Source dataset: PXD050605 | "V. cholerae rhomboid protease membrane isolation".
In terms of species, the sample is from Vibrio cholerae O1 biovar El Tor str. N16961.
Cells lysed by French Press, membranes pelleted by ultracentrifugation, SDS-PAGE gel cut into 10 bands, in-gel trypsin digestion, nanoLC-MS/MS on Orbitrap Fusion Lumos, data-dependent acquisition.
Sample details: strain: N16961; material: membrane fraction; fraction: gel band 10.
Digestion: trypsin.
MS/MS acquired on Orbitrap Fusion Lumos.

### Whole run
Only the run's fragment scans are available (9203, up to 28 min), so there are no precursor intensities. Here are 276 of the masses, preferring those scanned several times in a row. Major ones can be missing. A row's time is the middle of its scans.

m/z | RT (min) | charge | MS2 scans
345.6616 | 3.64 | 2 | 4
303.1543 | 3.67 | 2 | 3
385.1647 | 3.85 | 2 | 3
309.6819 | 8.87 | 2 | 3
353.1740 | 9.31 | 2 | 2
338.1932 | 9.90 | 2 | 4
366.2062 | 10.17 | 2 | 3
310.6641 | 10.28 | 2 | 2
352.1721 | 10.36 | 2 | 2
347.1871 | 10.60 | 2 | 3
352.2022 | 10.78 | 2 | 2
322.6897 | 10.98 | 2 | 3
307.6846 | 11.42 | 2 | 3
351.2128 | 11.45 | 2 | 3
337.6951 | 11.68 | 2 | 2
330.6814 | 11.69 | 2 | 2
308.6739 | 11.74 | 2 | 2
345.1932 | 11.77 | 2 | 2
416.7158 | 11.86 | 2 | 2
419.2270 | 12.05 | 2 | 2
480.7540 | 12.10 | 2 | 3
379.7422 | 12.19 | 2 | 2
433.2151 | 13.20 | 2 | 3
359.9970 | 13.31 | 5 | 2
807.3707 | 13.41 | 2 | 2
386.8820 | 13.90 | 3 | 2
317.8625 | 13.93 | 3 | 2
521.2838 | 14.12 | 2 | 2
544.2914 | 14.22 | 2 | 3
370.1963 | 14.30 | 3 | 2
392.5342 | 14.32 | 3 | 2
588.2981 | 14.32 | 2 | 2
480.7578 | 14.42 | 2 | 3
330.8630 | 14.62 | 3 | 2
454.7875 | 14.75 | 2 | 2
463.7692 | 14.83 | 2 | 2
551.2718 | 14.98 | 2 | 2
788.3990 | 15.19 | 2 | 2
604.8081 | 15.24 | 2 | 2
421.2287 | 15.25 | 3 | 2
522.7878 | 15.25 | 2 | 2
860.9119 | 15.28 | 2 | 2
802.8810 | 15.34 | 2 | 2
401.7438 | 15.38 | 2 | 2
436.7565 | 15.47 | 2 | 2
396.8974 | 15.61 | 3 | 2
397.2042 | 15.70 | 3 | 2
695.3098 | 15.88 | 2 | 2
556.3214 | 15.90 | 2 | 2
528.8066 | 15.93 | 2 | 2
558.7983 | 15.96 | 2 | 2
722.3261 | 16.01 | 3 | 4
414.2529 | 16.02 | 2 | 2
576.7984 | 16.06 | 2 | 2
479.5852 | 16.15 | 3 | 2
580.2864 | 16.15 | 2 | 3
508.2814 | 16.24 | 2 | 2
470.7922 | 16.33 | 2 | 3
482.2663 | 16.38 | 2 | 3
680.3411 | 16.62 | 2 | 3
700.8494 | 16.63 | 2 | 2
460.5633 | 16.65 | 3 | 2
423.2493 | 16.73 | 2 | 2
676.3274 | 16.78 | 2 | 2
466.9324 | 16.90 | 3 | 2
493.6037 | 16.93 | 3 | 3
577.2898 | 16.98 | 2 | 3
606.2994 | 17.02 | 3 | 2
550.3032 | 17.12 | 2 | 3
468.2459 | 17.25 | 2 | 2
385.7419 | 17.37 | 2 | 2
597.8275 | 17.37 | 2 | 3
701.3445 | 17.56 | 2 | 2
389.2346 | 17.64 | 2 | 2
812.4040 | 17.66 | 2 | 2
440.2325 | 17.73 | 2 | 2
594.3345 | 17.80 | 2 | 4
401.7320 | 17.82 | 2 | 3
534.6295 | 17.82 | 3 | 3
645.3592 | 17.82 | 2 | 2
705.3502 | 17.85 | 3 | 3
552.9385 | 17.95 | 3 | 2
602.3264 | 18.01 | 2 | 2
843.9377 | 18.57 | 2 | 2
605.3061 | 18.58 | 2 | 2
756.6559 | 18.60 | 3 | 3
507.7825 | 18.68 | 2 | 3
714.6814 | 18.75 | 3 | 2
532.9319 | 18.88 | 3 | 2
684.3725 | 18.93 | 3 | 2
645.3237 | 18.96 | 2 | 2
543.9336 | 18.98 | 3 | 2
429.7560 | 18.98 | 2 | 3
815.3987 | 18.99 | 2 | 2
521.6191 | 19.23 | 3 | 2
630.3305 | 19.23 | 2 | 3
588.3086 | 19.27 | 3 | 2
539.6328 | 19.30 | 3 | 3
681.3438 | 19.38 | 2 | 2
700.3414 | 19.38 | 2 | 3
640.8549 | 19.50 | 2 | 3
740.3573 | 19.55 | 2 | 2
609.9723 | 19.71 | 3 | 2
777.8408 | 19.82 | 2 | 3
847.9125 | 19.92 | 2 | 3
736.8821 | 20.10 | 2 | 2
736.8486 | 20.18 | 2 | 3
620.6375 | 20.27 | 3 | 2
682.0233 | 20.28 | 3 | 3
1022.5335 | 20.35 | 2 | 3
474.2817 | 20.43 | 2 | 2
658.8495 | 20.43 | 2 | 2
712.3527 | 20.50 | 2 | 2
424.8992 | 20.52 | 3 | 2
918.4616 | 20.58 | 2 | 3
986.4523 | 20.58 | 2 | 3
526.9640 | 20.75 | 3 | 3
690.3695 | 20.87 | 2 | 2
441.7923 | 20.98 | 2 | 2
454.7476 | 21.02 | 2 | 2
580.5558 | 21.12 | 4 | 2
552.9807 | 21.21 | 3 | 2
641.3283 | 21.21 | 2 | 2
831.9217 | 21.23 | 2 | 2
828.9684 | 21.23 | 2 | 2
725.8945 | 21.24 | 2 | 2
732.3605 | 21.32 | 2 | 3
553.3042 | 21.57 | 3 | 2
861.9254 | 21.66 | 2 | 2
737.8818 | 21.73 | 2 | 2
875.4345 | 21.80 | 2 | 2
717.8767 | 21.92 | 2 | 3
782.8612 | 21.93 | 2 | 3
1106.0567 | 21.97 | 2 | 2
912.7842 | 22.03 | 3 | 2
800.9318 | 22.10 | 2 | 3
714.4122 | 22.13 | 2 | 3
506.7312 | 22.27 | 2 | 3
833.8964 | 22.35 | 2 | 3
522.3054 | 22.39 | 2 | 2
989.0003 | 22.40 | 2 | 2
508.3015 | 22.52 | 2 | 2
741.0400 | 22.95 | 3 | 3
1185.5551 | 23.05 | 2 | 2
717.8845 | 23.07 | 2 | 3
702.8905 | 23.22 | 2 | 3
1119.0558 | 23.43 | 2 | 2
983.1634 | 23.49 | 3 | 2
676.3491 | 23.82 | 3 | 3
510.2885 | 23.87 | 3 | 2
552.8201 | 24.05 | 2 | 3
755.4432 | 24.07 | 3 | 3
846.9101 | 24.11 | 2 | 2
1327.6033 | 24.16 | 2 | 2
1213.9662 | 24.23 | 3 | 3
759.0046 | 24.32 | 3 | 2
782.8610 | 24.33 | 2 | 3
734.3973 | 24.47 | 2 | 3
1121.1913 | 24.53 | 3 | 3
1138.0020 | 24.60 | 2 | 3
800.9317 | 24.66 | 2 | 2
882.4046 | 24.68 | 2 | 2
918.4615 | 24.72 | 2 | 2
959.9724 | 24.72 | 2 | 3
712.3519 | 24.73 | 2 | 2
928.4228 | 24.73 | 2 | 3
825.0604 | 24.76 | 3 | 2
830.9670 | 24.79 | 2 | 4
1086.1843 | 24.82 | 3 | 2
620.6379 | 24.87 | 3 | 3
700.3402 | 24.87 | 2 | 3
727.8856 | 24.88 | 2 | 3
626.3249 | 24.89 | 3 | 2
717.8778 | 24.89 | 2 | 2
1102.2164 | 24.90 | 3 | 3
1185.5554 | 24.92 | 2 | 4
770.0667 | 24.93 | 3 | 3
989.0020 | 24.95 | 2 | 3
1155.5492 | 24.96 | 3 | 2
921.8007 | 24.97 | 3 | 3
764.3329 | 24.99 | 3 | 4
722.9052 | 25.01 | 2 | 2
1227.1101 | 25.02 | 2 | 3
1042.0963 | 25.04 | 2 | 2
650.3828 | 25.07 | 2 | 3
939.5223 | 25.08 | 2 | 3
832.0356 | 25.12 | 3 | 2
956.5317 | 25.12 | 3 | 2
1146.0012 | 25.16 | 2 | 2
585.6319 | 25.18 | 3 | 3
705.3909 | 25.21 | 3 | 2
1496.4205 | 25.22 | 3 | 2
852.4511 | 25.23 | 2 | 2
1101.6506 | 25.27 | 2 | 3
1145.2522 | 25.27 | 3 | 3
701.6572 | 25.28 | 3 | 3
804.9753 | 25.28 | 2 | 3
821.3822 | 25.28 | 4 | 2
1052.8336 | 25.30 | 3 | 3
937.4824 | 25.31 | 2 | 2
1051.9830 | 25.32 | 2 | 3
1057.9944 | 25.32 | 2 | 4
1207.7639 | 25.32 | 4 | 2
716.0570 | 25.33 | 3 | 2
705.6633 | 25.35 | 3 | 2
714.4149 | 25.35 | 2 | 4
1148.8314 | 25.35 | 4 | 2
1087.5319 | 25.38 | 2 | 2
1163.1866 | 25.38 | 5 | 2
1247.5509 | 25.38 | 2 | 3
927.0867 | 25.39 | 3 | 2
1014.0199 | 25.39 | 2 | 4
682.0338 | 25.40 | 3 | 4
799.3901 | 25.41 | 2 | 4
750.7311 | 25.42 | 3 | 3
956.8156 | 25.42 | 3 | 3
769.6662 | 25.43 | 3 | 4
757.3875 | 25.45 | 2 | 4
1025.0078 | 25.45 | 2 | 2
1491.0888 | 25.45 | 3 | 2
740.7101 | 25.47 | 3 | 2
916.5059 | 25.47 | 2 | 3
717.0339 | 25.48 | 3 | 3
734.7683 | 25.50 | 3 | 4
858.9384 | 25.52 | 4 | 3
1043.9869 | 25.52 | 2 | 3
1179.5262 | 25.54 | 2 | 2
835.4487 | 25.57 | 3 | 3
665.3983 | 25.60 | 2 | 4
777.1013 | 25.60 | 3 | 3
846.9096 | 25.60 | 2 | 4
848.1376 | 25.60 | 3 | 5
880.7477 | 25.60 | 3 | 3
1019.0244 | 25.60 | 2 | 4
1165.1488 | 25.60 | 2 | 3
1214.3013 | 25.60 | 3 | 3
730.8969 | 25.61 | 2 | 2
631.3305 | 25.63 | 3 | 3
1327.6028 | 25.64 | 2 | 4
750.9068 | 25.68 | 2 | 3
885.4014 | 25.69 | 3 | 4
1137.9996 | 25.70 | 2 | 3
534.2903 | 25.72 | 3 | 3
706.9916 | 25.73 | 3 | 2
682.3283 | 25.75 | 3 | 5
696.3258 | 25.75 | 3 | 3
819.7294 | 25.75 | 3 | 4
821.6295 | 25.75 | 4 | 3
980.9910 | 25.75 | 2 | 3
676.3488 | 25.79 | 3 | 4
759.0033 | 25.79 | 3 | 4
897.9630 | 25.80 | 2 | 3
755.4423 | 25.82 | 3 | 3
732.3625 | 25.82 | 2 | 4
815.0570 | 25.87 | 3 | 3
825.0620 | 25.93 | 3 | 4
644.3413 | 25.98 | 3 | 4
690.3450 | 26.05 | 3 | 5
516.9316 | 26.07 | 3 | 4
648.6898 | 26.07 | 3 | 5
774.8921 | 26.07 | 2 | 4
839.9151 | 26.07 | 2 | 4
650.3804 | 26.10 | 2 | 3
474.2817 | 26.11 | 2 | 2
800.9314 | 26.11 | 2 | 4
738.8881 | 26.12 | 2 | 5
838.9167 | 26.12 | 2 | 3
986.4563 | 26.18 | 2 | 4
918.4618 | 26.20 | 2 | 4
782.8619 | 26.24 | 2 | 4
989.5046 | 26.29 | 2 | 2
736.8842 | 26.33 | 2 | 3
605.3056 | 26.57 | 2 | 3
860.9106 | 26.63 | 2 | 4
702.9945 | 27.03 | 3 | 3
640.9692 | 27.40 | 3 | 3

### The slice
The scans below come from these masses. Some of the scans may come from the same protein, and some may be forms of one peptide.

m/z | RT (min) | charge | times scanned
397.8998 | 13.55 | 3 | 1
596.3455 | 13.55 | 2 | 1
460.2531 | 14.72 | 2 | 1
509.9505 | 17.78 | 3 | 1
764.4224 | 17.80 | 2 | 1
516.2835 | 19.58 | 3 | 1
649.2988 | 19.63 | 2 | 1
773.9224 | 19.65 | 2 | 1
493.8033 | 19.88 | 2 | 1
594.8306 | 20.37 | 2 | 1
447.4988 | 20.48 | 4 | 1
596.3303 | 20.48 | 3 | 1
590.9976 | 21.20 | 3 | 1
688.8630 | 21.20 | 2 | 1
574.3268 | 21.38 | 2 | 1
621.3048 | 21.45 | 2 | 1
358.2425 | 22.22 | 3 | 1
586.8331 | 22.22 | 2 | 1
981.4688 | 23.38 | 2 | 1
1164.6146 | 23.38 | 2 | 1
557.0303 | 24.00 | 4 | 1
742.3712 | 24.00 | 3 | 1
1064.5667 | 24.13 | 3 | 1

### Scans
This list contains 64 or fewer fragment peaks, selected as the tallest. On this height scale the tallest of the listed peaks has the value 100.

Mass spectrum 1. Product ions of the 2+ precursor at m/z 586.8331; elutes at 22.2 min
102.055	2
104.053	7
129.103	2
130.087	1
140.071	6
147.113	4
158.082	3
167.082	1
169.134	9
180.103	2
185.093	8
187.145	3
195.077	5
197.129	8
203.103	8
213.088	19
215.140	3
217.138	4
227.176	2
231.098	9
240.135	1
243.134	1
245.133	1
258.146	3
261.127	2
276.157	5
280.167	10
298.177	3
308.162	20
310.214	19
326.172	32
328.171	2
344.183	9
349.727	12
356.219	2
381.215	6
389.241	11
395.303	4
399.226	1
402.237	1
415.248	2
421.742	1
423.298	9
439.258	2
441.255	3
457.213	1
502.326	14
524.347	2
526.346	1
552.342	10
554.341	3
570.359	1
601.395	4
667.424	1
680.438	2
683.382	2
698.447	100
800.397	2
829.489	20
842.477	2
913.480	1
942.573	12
Ions assigned: 102.055 -> a1, 104.053 -> imm(M), 129.103 -> y1-H2O, 130.087 -> y1-NH3, 147.113 -> y1, 169.134 -> internal-PV-CO, 187.145 -> internal-TL-CO, 197.129 -> internal-PV, 203.103 -> a2, 213.088 -> b2-H2O, 215.140 -> internal-TL, 217.138 -> internal-LM-CO, 227.176 -> internal-LL, 231.098 -> b2, 243.134 -> internal-LE, 245.133 -> internal-LM, 258.146 -> y2-H2O, 276.157 -> y2, 310.214 -> internal-PVL, 326.172 -> b3-H2O, 328.171 -> internal-MPV, 344.183 -> b3, 349.727 -> y6++, 356.219 -> internal-LLE, 389.241 -> y3, 415.248 -> y7++, 423.298 -> internal-PVLL, 441.255 -> internal-LMPV, 457.213 -> b4-H2O, 502.326 -> y4, 552.342 -> internal-PVLLE, 601.395 -> y5, 680.438 -> y6-H2O, 698.447 -> y6, 829.489 -> y7, 942.573 -> y8
Candidates:
1. ETLMPVLLEK	0.99
Source protein: Uncharacterized protein (VC_1492, Q9KRZ1)

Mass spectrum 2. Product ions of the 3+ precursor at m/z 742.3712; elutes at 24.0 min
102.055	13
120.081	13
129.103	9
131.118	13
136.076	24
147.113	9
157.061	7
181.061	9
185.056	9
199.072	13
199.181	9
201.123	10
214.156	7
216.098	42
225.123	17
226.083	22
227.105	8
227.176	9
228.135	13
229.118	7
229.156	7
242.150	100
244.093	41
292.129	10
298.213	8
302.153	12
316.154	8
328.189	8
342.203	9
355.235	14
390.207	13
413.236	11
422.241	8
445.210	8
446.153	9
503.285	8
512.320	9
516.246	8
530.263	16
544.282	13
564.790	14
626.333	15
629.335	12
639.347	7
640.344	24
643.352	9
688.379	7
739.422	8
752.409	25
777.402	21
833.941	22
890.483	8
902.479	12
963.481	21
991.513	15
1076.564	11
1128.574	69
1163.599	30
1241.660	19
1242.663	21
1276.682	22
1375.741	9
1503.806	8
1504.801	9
Ions assigned: 102.055 -> imm(E), 129.103 -> y1-H2O, 136.076 -> imm(Y), 147.113 -> y1, 216.098 -> a2, 226.083 -> b2-H2O, 228.135 -> internal-GAV, 244.093 -> b2, 292.129 -> internal-YGA, 316.154 -> internal-SDL, 446.153 -> b4, 503.285 -> y4, 640.344 -> y5, 688.379 -> y11++, 752.409 -> y13++, 777.402 -> y6, 833.941 -> y14++, 890.483 -> y15++, 963.481 -> y7, 991.513 -> y17++, 1076.564 -> y8, 1163.599 -> y9, 1276.682 -> y10, 1375.741 -> y11, 1503.806 -> y13, 1504.801 -> y13 iso1
Candidates:
1. NESDLYGAVLSLWHHINEK	0.99
Source protein: Uncharacterized protein (VC_1492, Q9KRZ1)
Probable co-eluting peptide: IQLPEYLGFFAGK/2 at m/z 741.90, with 242.150 -> b2, 355.235 -> b3, 422.241 -> y4, 626.333 -> y6, 902.479 -> y8, 1128.574 -> y10, 1241.660 -> y11

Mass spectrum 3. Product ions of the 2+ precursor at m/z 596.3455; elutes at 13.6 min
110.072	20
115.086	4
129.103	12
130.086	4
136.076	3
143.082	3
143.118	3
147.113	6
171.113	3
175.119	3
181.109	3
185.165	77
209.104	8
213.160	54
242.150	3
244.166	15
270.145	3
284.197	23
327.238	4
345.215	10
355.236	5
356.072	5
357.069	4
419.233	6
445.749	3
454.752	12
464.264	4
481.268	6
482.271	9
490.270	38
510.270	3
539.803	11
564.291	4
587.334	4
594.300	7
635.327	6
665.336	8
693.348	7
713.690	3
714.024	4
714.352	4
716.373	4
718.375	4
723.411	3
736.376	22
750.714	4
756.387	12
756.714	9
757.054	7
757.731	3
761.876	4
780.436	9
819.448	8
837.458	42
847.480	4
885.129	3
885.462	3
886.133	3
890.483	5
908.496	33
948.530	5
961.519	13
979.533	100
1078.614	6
Ions assigned: 110.072 -> imm(H), 115.086 -> internal-AA-CO, 129.103 -> y1-H2O, 130.086 -> y1-NH3, 143.082 -> internal-AA, 143.118 -> internal-VA-CO, 147.113 -> y1, 171.113 -> internal-VA, 185.165 -> a2, 213.160 -> b2, 242.150 -> internal-QI, 244.166 -> y2, 284.197 -> b3, 327.238 -> a4, 345.215 -> y3, 355.236 -> b4, 419.233 -> y8++, 445.749 -> y9-H2O++, 454.752 -> y9++, 464.264 -> y4-H2O, 481.268 -> y10-H2O++, 482.271 -> y4, 490.270 -> y10++, 539.803 -> y11++, 723.411 -> y6, 780.436 -> y7, 819.448 -> y8-H2O, 837.458 -> y8, 847.480 -> b9, 890.483 -> y9-H2O, 908.496 -> y9, 948.530 -> b10, 961.519 -> y10-H2O, 979.533 -> y10
Candidates:
1. IVAAGGQIHTPK	0.99
Source protein: VOC domain-containing protein (VC_A0645, Q9KLU6)

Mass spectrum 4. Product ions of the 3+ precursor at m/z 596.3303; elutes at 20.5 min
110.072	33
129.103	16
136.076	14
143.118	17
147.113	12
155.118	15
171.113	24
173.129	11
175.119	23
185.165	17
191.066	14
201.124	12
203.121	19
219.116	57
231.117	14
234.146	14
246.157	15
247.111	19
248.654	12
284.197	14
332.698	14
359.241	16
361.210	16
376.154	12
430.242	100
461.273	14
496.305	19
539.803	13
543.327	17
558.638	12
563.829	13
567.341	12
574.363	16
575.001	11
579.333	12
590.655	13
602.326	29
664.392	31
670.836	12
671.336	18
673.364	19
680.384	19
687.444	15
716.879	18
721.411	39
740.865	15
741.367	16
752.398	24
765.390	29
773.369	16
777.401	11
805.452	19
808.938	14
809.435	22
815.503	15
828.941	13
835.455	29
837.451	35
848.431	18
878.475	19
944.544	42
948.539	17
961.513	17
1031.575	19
Ions assigned: 110.072 -> imm(H), 143.118 -> a2, 171.113 -> b2, 175.119 -> y1, 246.157 -> y2, 248.654 -> y4++, 284.197 -> b3, 332.698 -> y6++, 359.241 -> y3, 361.210 -> y7++, 496.305 -> y4, 558.638 -> y16+++, 567.341 -> y5, 575.001 -> p-CH4SO+++, 590.655 -> p-NH3+++, 664.392 -> y6, 673.364 -> y12++, 716.879 -> y13++, 721.411 -> y7, 752.398 -> y14++, 805.452 -> y16-CH4SO++, 808.938 -> y15++, 809.435 -> y15++ iso1, 828.941 -> y16-NH3++, 835.455 -> y8, 837.451 -> y16++, 948.539 -> y9, 1031.575 -> y10-CH4SO
Candidates:
1. LGLASHLM[Oxidation]LNGPAHIAR	0.99
Source protein: Uncharacterized protein (VC_1492, Q9KRZ1)

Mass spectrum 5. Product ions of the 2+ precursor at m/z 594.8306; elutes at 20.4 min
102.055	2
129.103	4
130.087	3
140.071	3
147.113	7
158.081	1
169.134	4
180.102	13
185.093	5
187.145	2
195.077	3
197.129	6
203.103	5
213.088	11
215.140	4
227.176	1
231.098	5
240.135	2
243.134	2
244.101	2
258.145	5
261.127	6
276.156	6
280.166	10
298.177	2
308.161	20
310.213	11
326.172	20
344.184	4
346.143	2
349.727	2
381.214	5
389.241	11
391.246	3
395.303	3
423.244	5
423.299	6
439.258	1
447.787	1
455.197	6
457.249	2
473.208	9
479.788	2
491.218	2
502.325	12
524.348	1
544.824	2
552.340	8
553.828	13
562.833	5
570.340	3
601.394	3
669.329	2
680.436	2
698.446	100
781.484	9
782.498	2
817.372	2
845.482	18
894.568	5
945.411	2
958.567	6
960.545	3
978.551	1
Compared with scan 1, this peptide measures about 16.00 Da heavier. The peaks in common include that scan's b3, y1, y2, y3, y4, y5, y6 and y6++. Moved by the same mass, divided by the ion's charge: scan 1's y7 to 845.482, y7++ to 423.244, y8 to 958.567.
Ions assigned: 102.055 -> a1, 129.103 -> y1-H2O, 130.087 -> y1-NH3, 147.113 -> y1, 169.134 -> internal-PV-CO, 187.145 -> internal-TL-CO, 197.129 -> internal-PV, 203.103 -> a2, 213.088 -> b2-H2O, 215.140 -> internal-TL, 227.176 -> internal-LL, 231.098 -> b2, 243.134 -> internal-LE, 258.145 -> y2-H2O, 261.127 -> internal-LM[Oxidation], 276.156 -> y2, 310.213 -> internal-PVL, 326.172 -> b3-H2O, 344.184 -> b3, 349.727 -> y6++, 389.241 -> y3, 391.246 -> y7-CH4SO++, 423.244 -> y7++, 423.299 -> internal-PVLL, 447.787 -> y8-CH4SO++, 457.249 -> internal-LM[Oxidation]PV, 473.208 -> b4-H2O, 479.788 -> y8++, 491.218 -> b4, 502.325 -> y4, 552.340 -> internal-PVLLE, 562.833 -> p-CH4SO++, 601.394 -> y5, 669.329 -> b6-H2O, 680.436 -> y6-H2O, 698.446 -> y6, 781.484 -> y7-CH4SO, 845.482 -> y7, 894.568 -> y8-CH4SO, 958.567 -> y8, 978.551 -> b9-CH4SO
Candidates:
1. ETLM[Oxidation]PVLLEK	0.99
Source protein: Uncharacterized protein (VC_1492, Q9KRZ1)

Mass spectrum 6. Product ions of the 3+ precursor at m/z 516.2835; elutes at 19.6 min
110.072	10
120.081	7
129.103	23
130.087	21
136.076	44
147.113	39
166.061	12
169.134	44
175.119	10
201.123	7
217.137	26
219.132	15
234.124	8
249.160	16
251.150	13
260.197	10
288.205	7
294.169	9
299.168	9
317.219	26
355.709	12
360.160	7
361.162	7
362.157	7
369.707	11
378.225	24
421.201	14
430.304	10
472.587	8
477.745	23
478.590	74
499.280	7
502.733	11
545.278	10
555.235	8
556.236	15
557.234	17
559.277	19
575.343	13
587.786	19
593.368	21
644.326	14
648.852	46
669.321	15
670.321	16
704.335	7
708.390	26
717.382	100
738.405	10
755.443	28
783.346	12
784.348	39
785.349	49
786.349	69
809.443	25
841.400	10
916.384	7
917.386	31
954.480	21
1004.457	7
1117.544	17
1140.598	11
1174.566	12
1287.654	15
Ions assigned: 110.072 -> imm(H), 129.103 -> y1-H2O, 130.087 -> y1-NH3, 136.076 -> imm(Y), 147.113 -> y1, 251.150 -> b2, 260.197 -> y2, 294.169 -> internal-HR, 317.219 -> y3, 369.707 -> b6++, 430.304 -> y4, 477.745 -> b8++, 478.590 -> y12+++, 559.277 -> b9++, 575.343 -> b5, 593.368 -> y5, 644.326 -> b11++, 648.852 -> y11++, 708.390 -> y6, 717.382 -> y12++, 738.405 -> b6, 809.443 -> y7, 954.480 -> b8, 1117.544 -> b9, 1140.598 -> y10, 1287.654 -> b11
Candidates:
1. IHRPAYTDYIGIK	0.99
Source protein: Uncharacterized protein (VC_1492, Q9KRZ1)

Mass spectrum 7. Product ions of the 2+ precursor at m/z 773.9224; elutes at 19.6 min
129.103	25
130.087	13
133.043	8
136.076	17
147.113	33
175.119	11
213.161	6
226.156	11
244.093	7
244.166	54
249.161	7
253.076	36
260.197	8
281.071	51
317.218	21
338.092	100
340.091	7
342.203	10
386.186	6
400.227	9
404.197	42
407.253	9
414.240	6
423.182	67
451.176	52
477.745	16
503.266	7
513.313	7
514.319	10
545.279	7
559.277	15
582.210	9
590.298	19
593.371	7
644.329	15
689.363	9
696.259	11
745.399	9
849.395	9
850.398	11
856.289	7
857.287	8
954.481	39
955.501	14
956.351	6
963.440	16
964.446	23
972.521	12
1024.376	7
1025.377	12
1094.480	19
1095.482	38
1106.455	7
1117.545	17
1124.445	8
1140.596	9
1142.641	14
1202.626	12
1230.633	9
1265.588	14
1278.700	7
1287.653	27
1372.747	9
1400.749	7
Same neutral mass as scan 6, in a different charge state and at about the same time. Shared peaks include scan 6's b9++, b11, b11++, y1, y2, y3, y5 and y10.
Ions assigned: 129.103 -> y1-H2O, 130.087 -> y1-NH3, 136.076 -> imm(Y), 147.113 -> y1, 260.197 -> y2, 317.218 -> y3, 407.253 -> b3, 477.745 -> b8++, 559.277 -> b9++, 593.371 -> y5, 644.329 -> b11++, 954.481 -> b8, 1117.545 -> b9, 1140.596 -> y10, 1230.633 -> b10, 1278.700 -> y11-H2O, 1287.653 -> b11, 1372.747 -> a12, 1400.749 -> b12
Candidates:
1. IHRPAYTDYIGIK	0.99
Source protein: Uncharacterized protein (VC_1492, Q9KRZ1)

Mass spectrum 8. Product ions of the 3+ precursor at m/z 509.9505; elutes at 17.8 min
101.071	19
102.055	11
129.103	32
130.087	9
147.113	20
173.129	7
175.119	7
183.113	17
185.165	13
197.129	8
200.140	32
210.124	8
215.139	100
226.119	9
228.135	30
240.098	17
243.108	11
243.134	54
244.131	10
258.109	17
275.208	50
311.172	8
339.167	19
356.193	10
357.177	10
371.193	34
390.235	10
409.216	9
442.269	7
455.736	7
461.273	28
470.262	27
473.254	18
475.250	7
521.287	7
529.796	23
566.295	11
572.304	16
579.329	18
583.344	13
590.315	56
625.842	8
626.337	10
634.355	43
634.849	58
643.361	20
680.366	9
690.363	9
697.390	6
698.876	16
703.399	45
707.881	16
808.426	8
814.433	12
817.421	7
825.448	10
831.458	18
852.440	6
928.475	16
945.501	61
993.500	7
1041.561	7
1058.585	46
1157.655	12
Ions assigned: 101.071 -> imm(Q), 102.055 -> imm(E), 129.103 -> y1-H2O, 130.087 -> y1-NH3, 147.113 -> y1, 200.140 -> internal-QV-CO, 215.139 -> a2, 228.135 -> internal-QV, 240.098 -> internal-EQ-H2O, 243.108 -> internal-NQ, 243.134 -> b2, 244.131 -> internal-DK, 258.109 -> internal-EQ, 275.208 -> y2, 339.167 -> internal-EQV-H2O, 356.193 -> internal-INQ, 357.177 -> internal-EQV, 371.193 -> b3, 390.235 -> y3, 442.269 -> a4, 461.273 -> y4, 470.262 -> b4, 473.254 -> y8++, 521.287 -> y9-NH3++, 529.796 -> y9++, 572.304 -> y5-H2O, 579.329 -> y10++, 583.344 -> b5, 590.315 -> y5, 634.355 -> y11-H2O++, 634.849 -> y11-NH3++, 643.361 -> y11++, 680.366 -> b6-NH3, 697.390 -> b6, 698.876 -> y12-H2O++, 703.399 -> y6, 707.881 -> y12++, 808.426 -> b7-NH3, 814.433 -> y7-NH3, 825.448 -> b7, 831.458 -> y7, 928.475 -> y8-NH3, 945.501 -> y8, 1041.561 -> y9-NH3, 1058.585 -> y9, 1157.655 -> y10
Candidates:
1. LEQVINQLEADKK	0.99
Source protein: Uncharacterized protein (VC_1492, Q9KRZ1)

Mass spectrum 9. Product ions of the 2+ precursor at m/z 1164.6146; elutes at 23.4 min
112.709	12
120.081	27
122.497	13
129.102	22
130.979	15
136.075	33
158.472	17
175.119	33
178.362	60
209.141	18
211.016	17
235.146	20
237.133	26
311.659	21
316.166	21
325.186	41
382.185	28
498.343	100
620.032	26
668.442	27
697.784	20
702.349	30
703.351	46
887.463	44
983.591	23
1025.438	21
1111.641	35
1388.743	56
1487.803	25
Ions assigned: 120.081 -> imm(F), 136.075 -> imm(Y), 175.119 -> y1, 498.343 -> y4, 668.442 -> y6, 983.591 -> y9, 1111.641 -> y10, 1388.743 -> y12, 1487.803 -> y13
Candidates:
1. FTGLYTSAVYNQSVEGIPLIR	0.90
Source protein: Uncharacterized protein (VC_1492, Q9KRZ1)

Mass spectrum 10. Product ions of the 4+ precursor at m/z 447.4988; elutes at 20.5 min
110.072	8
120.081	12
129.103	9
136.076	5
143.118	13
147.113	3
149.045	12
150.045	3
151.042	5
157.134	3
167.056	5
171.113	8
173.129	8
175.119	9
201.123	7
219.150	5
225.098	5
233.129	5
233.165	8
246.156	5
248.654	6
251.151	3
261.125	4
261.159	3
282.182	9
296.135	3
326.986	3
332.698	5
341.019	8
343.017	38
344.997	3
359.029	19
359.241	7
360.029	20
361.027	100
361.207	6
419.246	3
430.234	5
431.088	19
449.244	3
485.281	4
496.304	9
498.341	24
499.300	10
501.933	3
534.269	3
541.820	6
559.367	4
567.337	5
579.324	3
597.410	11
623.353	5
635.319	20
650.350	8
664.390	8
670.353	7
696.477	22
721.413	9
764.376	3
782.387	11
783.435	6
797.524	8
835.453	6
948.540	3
The same neutral mass as scan 4, at another charge and at about the same time. The peaks in common include scan 4's y4++, y5, y6, y6++, y7, y7++, y8 and y9.
Ions assigned: 110.072 -> imm(H), 143.118 -> a2, 171.113 -> b2, 175.119 -> y1, 246.156 -> y2, 248.654 -> y4++, 332.698 -> y6++, 359.241 -> y3, 361.207 -> y7++, 449.244 -> y12+++, 496.304 -> y4, 501.933 -> y14+++, 567.337 -> y5, 579.324 -> b6, 664.390 -> y6, 721.413 -> y7, 835.453 -> y8, 948.540 -> y9
Candidates:
1. LGLASHLM[Oxidation]LNGPAHIAR	0.99
Source protein: Uncharacterized protein (VC_1492, Q9KRZ1)

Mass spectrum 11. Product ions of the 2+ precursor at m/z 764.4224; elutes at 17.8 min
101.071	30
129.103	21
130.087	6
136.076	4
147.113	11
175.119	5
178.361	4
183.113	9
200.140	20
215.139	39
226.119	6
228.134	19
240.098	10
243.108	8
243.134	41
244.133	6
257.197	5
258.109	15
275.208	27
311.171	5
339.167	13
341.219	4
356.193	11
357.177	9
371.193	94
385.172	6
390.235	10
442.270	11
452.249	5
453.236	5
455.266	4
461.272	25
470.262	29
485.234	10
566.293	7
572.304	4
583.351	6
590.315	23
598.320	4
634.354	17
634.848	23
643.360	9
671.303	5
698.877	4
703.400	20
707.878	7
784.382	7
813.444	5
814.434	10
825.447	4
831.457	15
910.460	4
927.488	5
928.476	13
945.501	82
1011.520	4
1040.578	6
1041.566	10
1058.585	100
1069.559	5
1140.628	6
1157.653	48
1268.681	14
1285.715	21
The same neutral mass as scan 8, in a different charge state and at about the same time. Recurring here: that scan's y5, y6, y7, y8, y9, y10, y11++ and y12++.
Ions assigned: 101.071 -> imm(Q), 129.103 -> y1-H2O, 130.087 -> y1-NH3, 147.113 -> y1, 200.140 -> internal-QV-CO, 215.139 -> a2, 228.134 -> internal-QV, 240.098 -> internal-EQ-H2O, 243.108 -> internal-NQ, 243.134 -> b2, 257.197 -> y2-H2O, 258.109 -> internal-EQ, 275.208 -> y2, 339.167 -> internal-EQV-H2O, 341.219 -> internal-QVI, 356.193 -> internal-INQ, 357.177 -> internal-EQV, 371.193 -> b3, 390.235 -> y3, 452.249 -> b4-H2O, 453.236 -> b4-NH3, 461.272 -> y4, 470.262 -> b4, 485.234 -> internal-NQLE, 572.304 -> y5-H2O, 583.351 -> b5, 590.315 -> y5, 634.354 -> y11-H2O++, 634.848 -> y11-NH3++, 643.360 -> y11++, 698.877 -> y12-H2O++, 703.400 -> y6, 707.878 -> y12++, 813.444 -> y7-H2O, 814.434 -> y7-NH3, 825.447 -> b7, 831.457 -> y7, 927.488 -> y8-H2O, 928.476 -> y8-NH3, 945.501 -> y8, 1040.578 -> y9-H2O, 1041.566 -> y9-NH3, 1058.585 -> y9, 1140.628 -> y10-NH3, 1157.653 -> y10, 1268.681 -> y11-NH3, 1285.715 -> y11
Candidates:
1. LEQVINQLEADKK	0.99
Source protein: Uncharacterized protein (VC_1492, Q9KRZ1)

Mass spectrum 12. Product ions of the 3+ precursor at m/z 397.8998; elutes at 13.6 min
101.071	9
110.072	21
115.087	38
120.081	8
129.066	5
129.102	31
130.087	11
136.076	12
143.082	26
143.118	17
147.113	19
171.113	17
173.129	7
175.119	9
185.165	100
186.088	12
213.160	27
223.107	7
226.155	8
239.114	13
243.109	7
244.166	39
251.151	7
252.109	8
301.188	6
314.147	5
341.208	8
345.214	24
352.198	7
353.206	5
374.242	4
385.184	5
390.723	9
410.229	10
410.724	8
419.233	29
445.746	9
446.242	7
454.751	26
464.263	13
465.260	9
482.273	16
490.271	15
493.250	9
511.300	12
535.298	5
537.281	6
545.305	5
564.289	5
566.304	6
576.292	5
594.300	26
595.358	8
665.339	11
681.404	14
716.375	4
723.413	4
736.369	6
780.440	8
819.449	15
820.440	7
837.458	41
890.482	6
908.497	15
The same neutral mass as scan 3, at another charge and at about the same time. Recurring here: that scan's y4, y6, y7, y8, y8++, y9, y9++ and y10++.
Ions assigned: 101.071 -> imm(Q), 110.072 -> imm(H), 115.087 -> internal-AA-CO, 129.066 -> internal-AG, 129.102 -> y1-H2O, 130.087 -> y1-NH3, 143.082 -> internal-AA, 143.118 -> internal-VA-CO, 147.113 -> y1, 171.113 -> internal-VA, 185.165 -> a2, 186.088 -> internal-GQ, 213.160 -> b2, 226.155 -> y2-H2O, 239.114 -> internal-HT, 243.109 -> internal-GGQ, 244.166 -> y2, 251.151 -> internal-IH, 314.147 -> internal-AGGQ, 345.214 -> y3, 352.198 -> internal-IHT, 353.206 -> y6-H2O++, 390.723 -> y7++, 410.229 -> y8-H2O++, 410.724 -> y8-NH3++, 419.233 -> y8++, 445.746 -> y9-H2O++, 446.242 -> y9-NH3++, 454.751 -> y9++, 464.263 -> y4-H2O, 482.273 -> y4, 490.271 -> y10++, 595.358 -> y5, 723.413 -> y6, 780.440 -> y7, 819.449 -> y8-H2O, 820.440 -> y8-NH3, 837.458 -> y8, 890.482 -> y9-H2O, 908.497 -> y9
Candidates:
1. IVAAGGQIHTPK	0.99
Source protein: VOC domain-containing protein (VC_A0645, Q9KLU6)

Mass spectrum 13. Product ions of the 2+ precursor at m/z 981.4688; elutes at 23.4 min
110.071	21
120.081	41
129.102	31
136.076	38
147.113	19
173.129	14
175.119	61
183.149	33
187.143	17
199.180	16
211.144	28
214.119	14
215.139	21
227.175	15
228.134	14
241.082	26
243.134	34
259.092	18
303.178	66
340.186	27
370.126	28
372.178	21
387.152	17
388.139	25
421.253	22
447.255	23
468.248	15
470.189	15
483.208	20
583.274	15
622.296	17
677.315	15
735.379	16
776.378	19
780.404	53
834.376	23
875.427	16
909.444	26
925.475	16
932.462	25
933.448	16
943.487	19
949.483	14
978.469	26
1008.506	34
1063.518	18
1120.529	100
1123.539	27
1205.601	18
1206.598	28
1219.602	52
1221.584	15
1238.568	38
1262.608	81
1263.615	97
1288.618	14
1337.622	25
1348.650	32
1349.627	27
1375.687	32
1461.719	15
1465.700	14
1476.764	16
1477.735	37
Ions assigned: 175.119 -> y1, 241.082 -> b2-H2O, 259.092 -> b2, 370.126 -> b3-H2O, 372.178 -> internal-EEL, 388.139 -> b3, 483.208 -> b4-H2O, 677.315 -> y5, 776.378 -> y6, 875.427 -> y7, 932.462 -> y8, 1063.518 -> y9, 1120.529 -> y10, 1219.602 -> y11, 1348.650 -> y12, 1461.719 -> y13
Candidates:
1. EEELLEVGMGVVQMQDR	0.99
Source protein: Uncharacterized protein (VC_1492, Q9KRZ1)

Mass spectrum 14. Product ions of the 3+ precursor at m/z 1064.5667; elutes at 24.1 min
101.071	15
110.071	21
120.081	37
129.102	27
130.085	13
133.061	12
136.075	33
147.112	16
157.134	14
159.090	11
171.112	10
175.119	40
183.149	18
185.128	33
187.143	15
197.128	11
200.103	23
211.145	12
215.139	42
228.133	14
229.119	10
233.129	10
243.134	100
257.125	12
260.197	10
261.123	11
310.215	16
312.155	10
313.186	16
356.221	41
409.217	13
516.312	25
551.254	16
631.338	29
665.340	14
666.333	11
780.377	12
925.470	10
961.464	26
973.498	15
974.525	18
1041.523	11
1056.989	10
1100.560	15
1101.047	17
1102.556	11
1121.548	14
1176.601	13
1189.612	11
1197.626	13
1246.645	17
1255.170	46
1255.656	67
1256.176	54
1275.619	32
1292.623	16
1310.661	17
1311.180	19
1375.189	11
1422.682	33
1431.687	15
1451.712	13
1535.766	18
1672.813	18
Ions assigned: 101.071 -> imm(Q), 110.071 -> imm(H), 120.081 -> imm(F), 157.134 -> internal-LA-CO, 171.112 -> internal-LG, 175.119 -> y1, 183.149 -> internal-PL-CO, 185.128 -> internal-LA, 200.103 -> internal-AQ, 211.145 -> internal-PL, 215.139 -> a2, 228.133 -> internal-NI, 229.119 -> internal-DL, 243.134 -> b2, 257.125 -> internal-QQ, 310.215 -> internal-PLV, 313.186 -> internal-LAQ, 356.221 -> b3, 516.312 -> y4, 631.338 -> y5, 666.333 -> b6-NH3, 961.464 -> y8, 1041.523 -> y18-NH3++, 1100.560 -> y19++, 1197.626 -> y21-H2O++, 1246.645 -> y22-NH3++, 1255.170 -> y22++, 1275.619 -> y11, 1310.661 -> y23-NH3++, 1422.682 -> y12, 1535.766 -> y13, 1672.813 -> y14
Candidates:
1. LELAQQPLVTQLGQHLFSNISQDDLVER	0.90
Source protein: Uncharacterized protein (VC_1492, Q9KRZ1)

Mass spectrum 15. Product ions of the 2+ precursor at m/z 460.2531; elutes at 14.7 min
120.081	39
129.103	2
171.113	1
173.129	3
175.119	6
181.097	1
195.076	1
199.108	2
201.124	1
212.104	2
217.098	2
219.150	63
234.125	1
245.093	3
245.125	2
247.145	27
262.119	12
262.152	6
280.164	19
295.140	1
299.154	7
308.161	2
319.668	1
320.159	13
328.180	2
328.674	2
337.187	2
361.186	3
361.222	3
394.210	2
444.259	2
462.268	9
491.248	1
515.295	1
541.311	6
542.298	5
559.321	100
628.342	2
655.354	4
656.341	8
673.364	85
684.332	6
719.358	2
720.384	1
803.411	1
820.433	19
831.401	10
Ions assigned: 120.081 -> imm(F), 171.113 -> internal-PT-CO, 173.129 -> internal-TV-CO, 175.119 -> y1, 181.097 -> internal-PT-H2O, 199.108 -> internal-PT, 201.124 -> internal-TV, 212.104 -> internal-NP, 219.150 -> a2, 234.125 -> internal-FN-CO, 245.125 -> y2-NH3, 247.145 -> b2, 262.119 -> internal-FN, 262.152 -> y2, 280.164 -> y5++, 328.180 -> y6-H2O++, 328.674 -> y6-NH3++, 337.187 -> y6++, 361.186 -> b3, 361.222 -> y3, 444.259 -> y4-H2O, 462.268 -> y4, 541.311 -> y5-H2O, 542.298 -> y5-NH3, 559.321 -> y5, 655.354 -> y6-H2O, 656.341 -> y6-NH3, 673.364 -> y6, 803.411 -> y7-NH3, 820.433 -> y7
Candidates:
1. VFNPTVSR	0.99
Source protein: Uncharacterized protein (VC_1492, Q9KRZ1)

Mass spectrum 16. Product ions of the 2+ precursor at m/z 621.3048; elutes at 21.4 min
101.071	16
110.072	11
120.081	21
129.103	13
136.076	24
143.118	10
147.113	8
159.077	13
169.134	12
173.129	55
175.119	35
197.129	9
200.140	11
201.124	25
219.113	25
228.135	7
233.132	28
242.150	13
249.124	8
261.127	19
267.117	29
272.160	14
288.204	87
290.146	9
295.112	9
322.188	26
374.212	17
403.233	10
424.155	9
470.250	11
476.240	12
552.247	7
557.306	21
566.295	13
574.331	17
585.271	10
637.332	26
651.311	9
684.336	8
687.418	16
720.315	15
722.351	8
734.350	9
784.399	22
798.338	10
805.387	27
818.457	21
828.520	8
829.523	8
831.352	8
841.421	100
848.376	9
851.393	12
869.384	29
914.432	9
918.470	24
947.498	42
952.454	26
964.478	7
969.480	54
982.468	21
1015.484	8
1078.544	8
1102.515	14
Ions assigned: 136.076 -> imm(Y), 175.119 -> y1, 267.117 -> a2, 288.204 -> y2, 295.112 -> b2, 424.155 -> b3, 557.306 -> y5-NH3, 574.331 -> y5, 687.418 -> y6, 818.457 -> y7, 947.498 -> y8, 1078.544 -> y9
Candidates:
1. YMEMINATLR	0.99
Source protein: Uncharacterized protein (VC_1492, Q9KRZ1)

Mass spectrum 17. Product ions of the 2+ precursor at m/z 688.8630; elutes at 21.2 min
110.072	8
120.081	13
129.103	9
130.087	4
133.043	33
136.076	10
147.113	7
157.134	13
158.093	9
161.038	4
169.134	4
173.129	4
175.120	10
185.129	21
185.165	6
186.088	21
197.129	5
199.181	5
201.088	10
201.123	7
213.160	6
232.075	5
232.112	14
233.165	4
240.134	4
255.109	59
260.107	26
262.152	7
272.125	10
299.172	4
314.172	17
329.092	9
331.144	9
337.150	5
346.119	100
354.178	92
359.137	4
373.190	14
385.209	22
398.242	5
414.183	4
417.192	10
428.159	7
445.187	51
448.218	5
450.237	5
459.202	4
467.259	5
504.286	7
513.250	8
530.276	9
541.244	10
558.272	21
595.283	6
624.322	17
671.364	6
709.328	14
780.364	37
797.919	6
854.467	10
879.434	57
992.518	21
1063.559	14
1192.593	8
Ions assigned: 120.081 -> imm(F), 157.134 -> a2, 158.093 -> y1-NH3, 175.120 -> y1, 185.129 -> b2, 262.152 -> y2, 272.125 -> internal-AEA, 314.172 -> b3, 385.209 -> b4, 398.242 -> internal-IVAN, 448.218 -> y4, 595.283 -> y5, 709.328 -> y6, 780.364 -> y7, 879.434 -> y8, 992.518 -> y9, 1063.559 -> y10, 1192.593 -> y11
Candidates:
1. LAEAIVANFGESR	0.99
Source protein: Uncharacterized protein (VC_1492, Q9KRZ1)

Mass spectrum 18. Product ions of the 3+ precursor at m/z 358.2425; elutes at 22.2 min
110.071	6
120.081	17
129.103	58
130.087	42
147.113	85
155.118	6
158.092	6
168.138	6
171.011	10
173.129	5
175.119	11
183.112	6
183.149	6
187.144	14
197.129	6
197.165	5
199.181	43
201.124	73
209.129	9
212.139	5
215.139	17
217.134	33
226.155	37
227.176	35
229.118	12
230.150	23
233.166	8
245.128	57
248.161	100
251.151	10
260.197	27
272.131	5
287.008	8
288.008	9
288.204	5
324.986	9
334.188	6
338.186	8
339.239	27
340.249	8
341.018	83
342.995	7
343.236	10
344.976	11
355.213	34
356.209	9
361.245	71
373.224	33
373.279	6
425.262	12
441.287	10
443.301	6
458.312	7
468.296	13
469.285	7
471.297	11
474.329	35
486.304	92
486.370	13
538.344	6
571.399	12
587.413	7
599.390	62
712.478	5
Ions assigned: 120.081 -> imm(F), 129.103 -> y1-H2O, 130.087 -> y1-NH3, 147.113 -> y1, 187.144 -> internal-LT-CO, 197.129 -> internal-LT-H2O, 199.181 -> internal-LL-CO, 209.129 -> b2-NH3, 215.139 -> internal-LT, 217.134 -> internal-PF-CO, 226.155 -> b2, 227.176 -> internal-LL, 230.150 -> y2-H2O, 245.128 -> internal-PF, 248.161 -> y2, 343.236 -> y3-H2O, 355.213 -> b3-H2O, 361.245 -> y3, 373.224 -> b3, 458.312 -> a4, 468.296 -> b4-H2O, 469.285 -> b4-NH3, 471.297 -> internal-PFLL, 474.329 -> y4, 486.304 -> b4, 571.399 -> a5, 587.413 -> y5, 599.390 -> b5, 712.478 -> b6
Candidates:
1. KPFLLILTK	0.99
Source protein: Uncharacterized protein (VC_1492, Q9KRZ1)

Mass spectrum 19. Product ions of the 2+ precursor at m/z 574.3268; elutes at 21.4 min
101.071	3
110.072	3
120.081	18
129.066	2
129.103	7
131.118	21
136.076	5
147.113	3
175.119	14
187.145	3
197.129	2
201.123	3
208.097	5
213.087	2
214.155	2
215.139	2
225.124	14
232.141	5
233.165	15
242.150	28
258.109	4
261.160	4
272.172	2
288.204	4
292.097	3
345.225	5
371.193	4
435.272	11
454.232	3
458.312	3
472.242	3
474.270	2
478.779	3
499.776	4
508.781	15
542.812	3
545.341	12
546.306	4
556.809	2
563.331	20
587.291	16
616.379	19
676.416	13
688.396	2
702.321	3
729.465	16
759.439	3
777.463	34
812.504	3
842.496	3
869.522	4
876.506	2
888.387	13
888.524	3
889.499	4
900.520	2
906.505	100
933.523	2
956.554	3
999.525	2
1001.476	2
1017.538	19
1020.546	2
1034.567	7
Ions assigned: 101.071 -> imm(Q), 120.081 -> imm(F), 175.119 -> y1, 187.145 -> internal-TI-CO, 197.129 -> internal-TI-H2O, 214.155 -> a2, 215.139 -> internal-TI, 225.124 -> b2-NH3, 242.150 -> b2, 258.109 -> internal-QE, 288.204 -> y2, 371.193 -> b3, 435.272 -> y3, 454.232 -> b4-H2O, 472.242 -> b4, 508.781 -> y8-H2O++, 546.306 -> y4-NH3, 563.331 -> y4, 676.416 -> y5, 777.463 -> y6, 906.505 -> y7, 1017.538 -> y8-NH3, 1034.567 -> y8
Candidates:
1. LQETIQFLR	0.99
Source protein: Uncharacterized protein (VC_1492, Q9KRZ1)
Probable co-eluting peptide: FLGEDPWER/2 at m/z 574.77, with 261.160 -> b2, 587.291 -> y4, 702.321 -> y5, 888.387 -> y7, 1001.476 -> y8

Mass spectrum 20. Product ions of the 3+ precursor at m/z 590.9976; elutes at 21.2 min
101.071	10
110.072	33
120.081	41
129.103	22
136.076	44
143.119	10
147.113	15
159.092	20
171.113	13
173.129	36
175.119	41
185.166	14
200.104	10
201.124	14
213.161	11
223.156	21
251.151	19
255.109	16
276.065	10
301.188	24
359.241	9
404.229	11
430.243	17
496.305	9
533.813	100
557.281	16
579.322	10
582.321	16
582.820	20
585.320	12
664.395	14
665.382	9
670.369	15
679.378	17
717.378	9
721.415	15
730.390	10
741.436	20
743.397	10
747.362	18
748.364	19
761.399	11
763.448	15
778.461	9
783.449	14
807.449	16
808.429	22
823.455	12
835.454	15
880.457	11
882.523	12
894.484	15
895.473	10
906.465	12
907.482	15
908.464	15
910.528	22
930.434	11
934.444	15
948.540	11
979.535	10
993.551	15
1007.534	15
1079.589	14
Relative to scan 10, this peptide measures about 16.00 Da lighter. The peaks in common include scan 10's b6, y1, y3, y4, y6, y7, y8 and y9.
Ions assigned: 110.072 -> imm(H), 143.119 -> a2, 171.113 -> b2, 175.119 -> y1, 359.241 -> y3, 496.305 -> y4, 579.322 -> b6, 585.320 -> p-NH3+++, 664.395 -> y6, 721.415 -> y7, 823.455 -> b8, 835.454 -> y8, 948.540 -> y9, 1079.589 -> y10
Candidates:
1. LGLASHLMLNGPAHIAR	0.99
Source protein: Uncharacterized protein (VC_1492, Q9KRZ1)

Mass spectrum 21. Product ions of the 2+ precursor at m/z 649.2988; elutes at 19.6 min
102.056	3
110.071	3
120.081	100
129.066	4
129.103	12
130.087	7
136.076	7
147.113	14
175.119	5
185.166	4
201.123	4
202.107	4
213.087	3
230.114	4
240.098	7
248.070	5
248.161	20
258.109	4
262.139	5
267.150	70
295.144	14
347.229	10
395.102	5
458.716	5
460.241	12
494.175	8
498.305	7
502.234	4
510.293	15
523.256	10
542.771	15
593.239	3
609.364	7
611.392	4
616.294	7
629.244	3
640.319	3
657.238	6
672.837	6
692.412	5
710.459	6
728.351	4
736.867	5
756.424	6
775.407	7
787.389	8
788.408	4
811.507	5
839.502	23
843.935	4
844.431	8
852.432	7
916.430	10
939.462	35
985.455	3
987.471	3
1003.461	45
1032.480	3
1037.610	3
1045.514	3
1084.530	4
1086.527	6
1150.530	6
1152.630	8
Ions assigned: 120.081 -> imm(F), 129.103 -> y1-H2O, 130.087 -> y1-NH3, 136.076 -> imm(Y), 147.113 -> y1, 201.123 -> internal-VT, 248.070 -> internal-SC[Carbamidomethyl], 248.161 -> y2, 267.150 -> a2, 295.144 -> b2, 347.229 -> y3, 458.716 -> y7++, 494.175 -> internal-SC[Carbamidomethyl]M[Oxidation]V, 502.234 -> y8++, 510.293 -> y4, 609.364 -> y5, 852.432 -> y7-CH4SO, 916.430 -> y7, 939.462 -> y8-CH4SO, 985.455 -> y8-H2O, 1003.461 -> y8, 1086.527 -> y9-CH4SO, 1150.530 -> y9
Candidates:
1. FFSC[Carbamidomethyl]M[Oxidation]VYVTK	0.99
Source protein: Uncharacterized protein (VC_1492, Q9KRZ1)
Probable co-eluting peptide: RLIDIVEPTDK/2 at m/z 649.87, with 262.139 -> y2, 460.241 -> y4, 498.305 -> b4, 611.392 -> b5, 710.459 -> b6, 839.502 -> b7, 1152.630 -> b10

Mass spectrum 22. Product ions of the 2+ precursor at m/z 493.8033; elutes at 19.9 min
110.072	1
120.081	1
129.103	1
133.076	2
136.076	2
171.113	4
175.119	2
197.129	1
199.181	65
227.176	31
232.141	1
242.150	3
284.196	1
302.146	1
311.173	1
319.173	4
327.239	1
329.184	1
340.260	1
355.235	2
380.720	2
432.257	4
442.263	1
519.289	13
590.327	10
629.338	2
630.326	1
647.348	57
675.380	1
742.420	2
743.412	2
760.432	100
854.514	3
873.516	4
Ions assigned: 171.113 -> internal-LG, 175.119 -> y1, 199.181 -> a2, 227.176 -> b2, 232.141 -> y2, 242.150 -> internal-LGA, 284.196 -> internal-ILG, 302.146 -> y3-NH3, 319.173 -> y3, 329.184 -> internal-LGAS, 340.260 -> b3, 355.235 -> internal-ILGA, 380.720 -> y8++, 432.257 -> y4, 519.289 -> y5, 590.327 -> y6, 629.338 -> y7-H2O, 630.326 -> y7-NH3, 647.348 -> y7, 742.420 -> y8-H2O, 743.412 -> y8-NH3, 760.432 -> y8, 873.516 -> y9
Candidates:
1. LILGASLSGR	0.99
Source protein: Uncharacterized protein (VC_1492, Q9KRZ1)

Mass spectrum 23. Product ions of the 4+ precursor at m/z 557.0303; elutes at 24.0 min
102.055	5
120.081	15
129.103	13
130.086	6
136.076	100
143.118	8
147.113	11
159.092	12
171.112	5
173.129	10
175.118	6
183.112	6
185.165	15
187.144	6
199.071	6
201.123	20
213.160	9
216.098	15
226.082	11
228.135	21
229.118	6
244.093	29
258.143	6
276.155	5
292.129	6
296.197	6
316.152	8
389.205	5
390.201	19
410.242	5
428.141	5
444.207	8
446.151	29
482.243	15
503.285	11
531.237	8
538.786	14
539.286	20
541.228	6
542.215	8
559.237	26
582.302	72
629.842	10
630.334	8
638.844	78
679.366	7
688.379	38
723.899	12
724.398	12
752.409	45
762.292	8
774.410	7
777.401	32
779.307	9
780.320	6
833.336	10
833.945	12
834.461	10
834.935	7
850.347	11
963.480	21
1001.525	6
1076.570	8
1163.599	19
The same neutral mass as scan 2, at another charge and at about the same time. Shared peaks include that scan's y4, y6, y7, y8, y9, y11++, y13++ and y14++.
Ions assigned: 102.055 -> imm(E), 129.103 -> y1-H2O, 130.086 -> y1-NH3, 136.076 -> imm(Y), 143.118 -> internal-AV-CO, 147.113 -> y1, 159.092 -> imm(W), 171.112 -> internal-AV, 173.129 -> internal-LS-CO, 183.112 -> internal-LS-H2O, 185.165 -> internal-VL-CO, 201.123 -> internal-LS, 213.160 -> internal-VL, 216.098 -> a2, 226.082 -> b2-H2O, 228.135 -> internal-IN, 229.118 -> internal-DL, 244.093 -> b2, 258.143 -> y2-H2O, 276.155 -> y2, 292.129 -> internal-YGA, 316.152 -> internal-SDL, 389.205 -> y6++, 390.201 -> y3, 428.141 -> b4-H2O, 446.151 -> b4, 482.243 -> y7++, 503.285 -> y4, 538.786 -> y8++, 541.228 -> b5-H2O, 542.215 -> b5-NH3, 559.237 -> b5, 582.302 -> y9++, 629.842 -> y10-H2O++, 630.334 -> y10-NH3++, 638.844 -> y10++, 679.366 -> y11-H2O++, 688.379 -> y11++, 723.899 -> y12++, 724.398 -> y12++ iso1, 752.409 -> y13++, 762.292 -> b7-NH3, 777.401 -> y6, 833.336 -> b8-NH3, 833.945 -> y14++, 963.480 -> y7, 1076.570 -> y8, 1163.599 -> y9
Candidates:
1. NESDLYGAVLSLWHHINEK	0.99
Source protein: Uncharacterized protein (VC_1492, Q9KRZ1)

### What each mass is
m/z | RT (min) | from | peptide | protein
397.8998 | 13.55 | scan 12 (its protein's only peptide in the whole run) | IVAAGGQIHTPK | VOC domain-containing protein (Q9KLU6) (rests on one peptide)
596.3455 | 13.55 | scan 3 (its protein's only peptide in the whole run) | IVAAGGQIHTPK | VOC domain-containing protein (Q9KLU6) (rests on one peptide)
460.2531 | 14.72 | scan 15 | VFNPTVSR | Uncharacterized protein (Q9KRZ1)
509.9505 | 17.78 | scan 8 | LEQVINQLEADKK | Uncharacterized protein (Q9KRZ1)
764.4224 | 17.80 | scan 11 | LEQVINQLEADKK | Uncharacterized protein (Q9KRZ1)
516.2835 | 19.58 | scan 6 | IHRPAYTDYIGIK | Uncharacterized protein (Q9KRZ1)
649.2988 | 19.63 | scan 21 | FFSC[Carbamidomethyl]M[Oxidation]VYVTK | Uncharacterized protein (Q9KRZ1)
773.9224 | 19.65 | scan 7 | IHRPAYTDYIGIK | Uncharacterized protein (Q9KRZ1)
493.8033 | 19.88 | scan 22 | LILGASLSGR | Uncharacterized protein (Q9KRZ1)
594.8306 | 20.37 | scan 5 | ETLM[Oxidation]PVLLEK | Uncharacterized protein (Q9KRZ1)
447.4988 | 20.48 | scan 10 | LGLASHLM[Oxidation]LNGPAHIAR | Uncharacterized protein (Q9KRZ1)
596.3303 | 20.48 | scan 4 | LGLASHLM[Oxidation]LNGPAHIAR | Uncharacterized protein (Q9KRZ1)
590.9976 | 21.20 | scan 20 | LGLASHLMLNGPAHIAR | Uncharacterized protein (Q9KRZ1)
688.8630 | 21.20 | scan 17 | LAEAIVANFGESR | Uncharacterized protein (Q9KRZ1)
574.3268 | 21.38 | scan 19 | LQETIQFLR | Uncharacterized protein (Q9KRZ1)
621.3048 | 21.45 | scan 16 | YMEMINATLR | Uncharacterized protein (Q9KRZ1)
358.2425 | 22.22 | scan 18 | KPFLLILTK | Uncharacterized protein (Q9KRZ1)
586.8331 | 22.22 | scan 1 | ETLMPVLLEK | Uncharacterized protein (Q9KRZ1)
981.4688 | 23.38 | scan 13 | EEELLEVGMGVVQMQDR | Uncharacterized protein (Q9KRZ1)
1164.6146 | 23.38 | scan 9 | FTGLYTSAVYNQSVEGIPLIR | Uncharacterized protein (Q9KRZ1)
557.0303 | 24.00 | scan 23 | NESDLYGAVLSLWHHINEK | Uncharacterized protein (Q9KRZ1)
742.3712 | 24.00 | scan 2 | NESDLYGAVLSLWHHINEK | Uncharacterized protein (Q9KRZ1)
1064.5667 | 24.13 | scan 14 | LELAQQPLVTQLGQHLFSNISQDDLVER | Uncharacterized protein (Q9KRZ1)

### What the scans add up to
- Scans 1, 2, 4, 5, 6, 7, 8, 9, 10, 11, 13, 14, 15, 16, 17, 18, 19, 20, 21, 22 and 23: 15 peptides of Uncharacterized protein (VC_1492, Q9KRZ1). These scans cover residues 5-14, 23-69, 78-85, 116-132, 193-205, 214-222, 283-291, 298-310, 324-344, 383-399, 414-423, 495-507, 652-661 and 744-753 of its 1613 residues.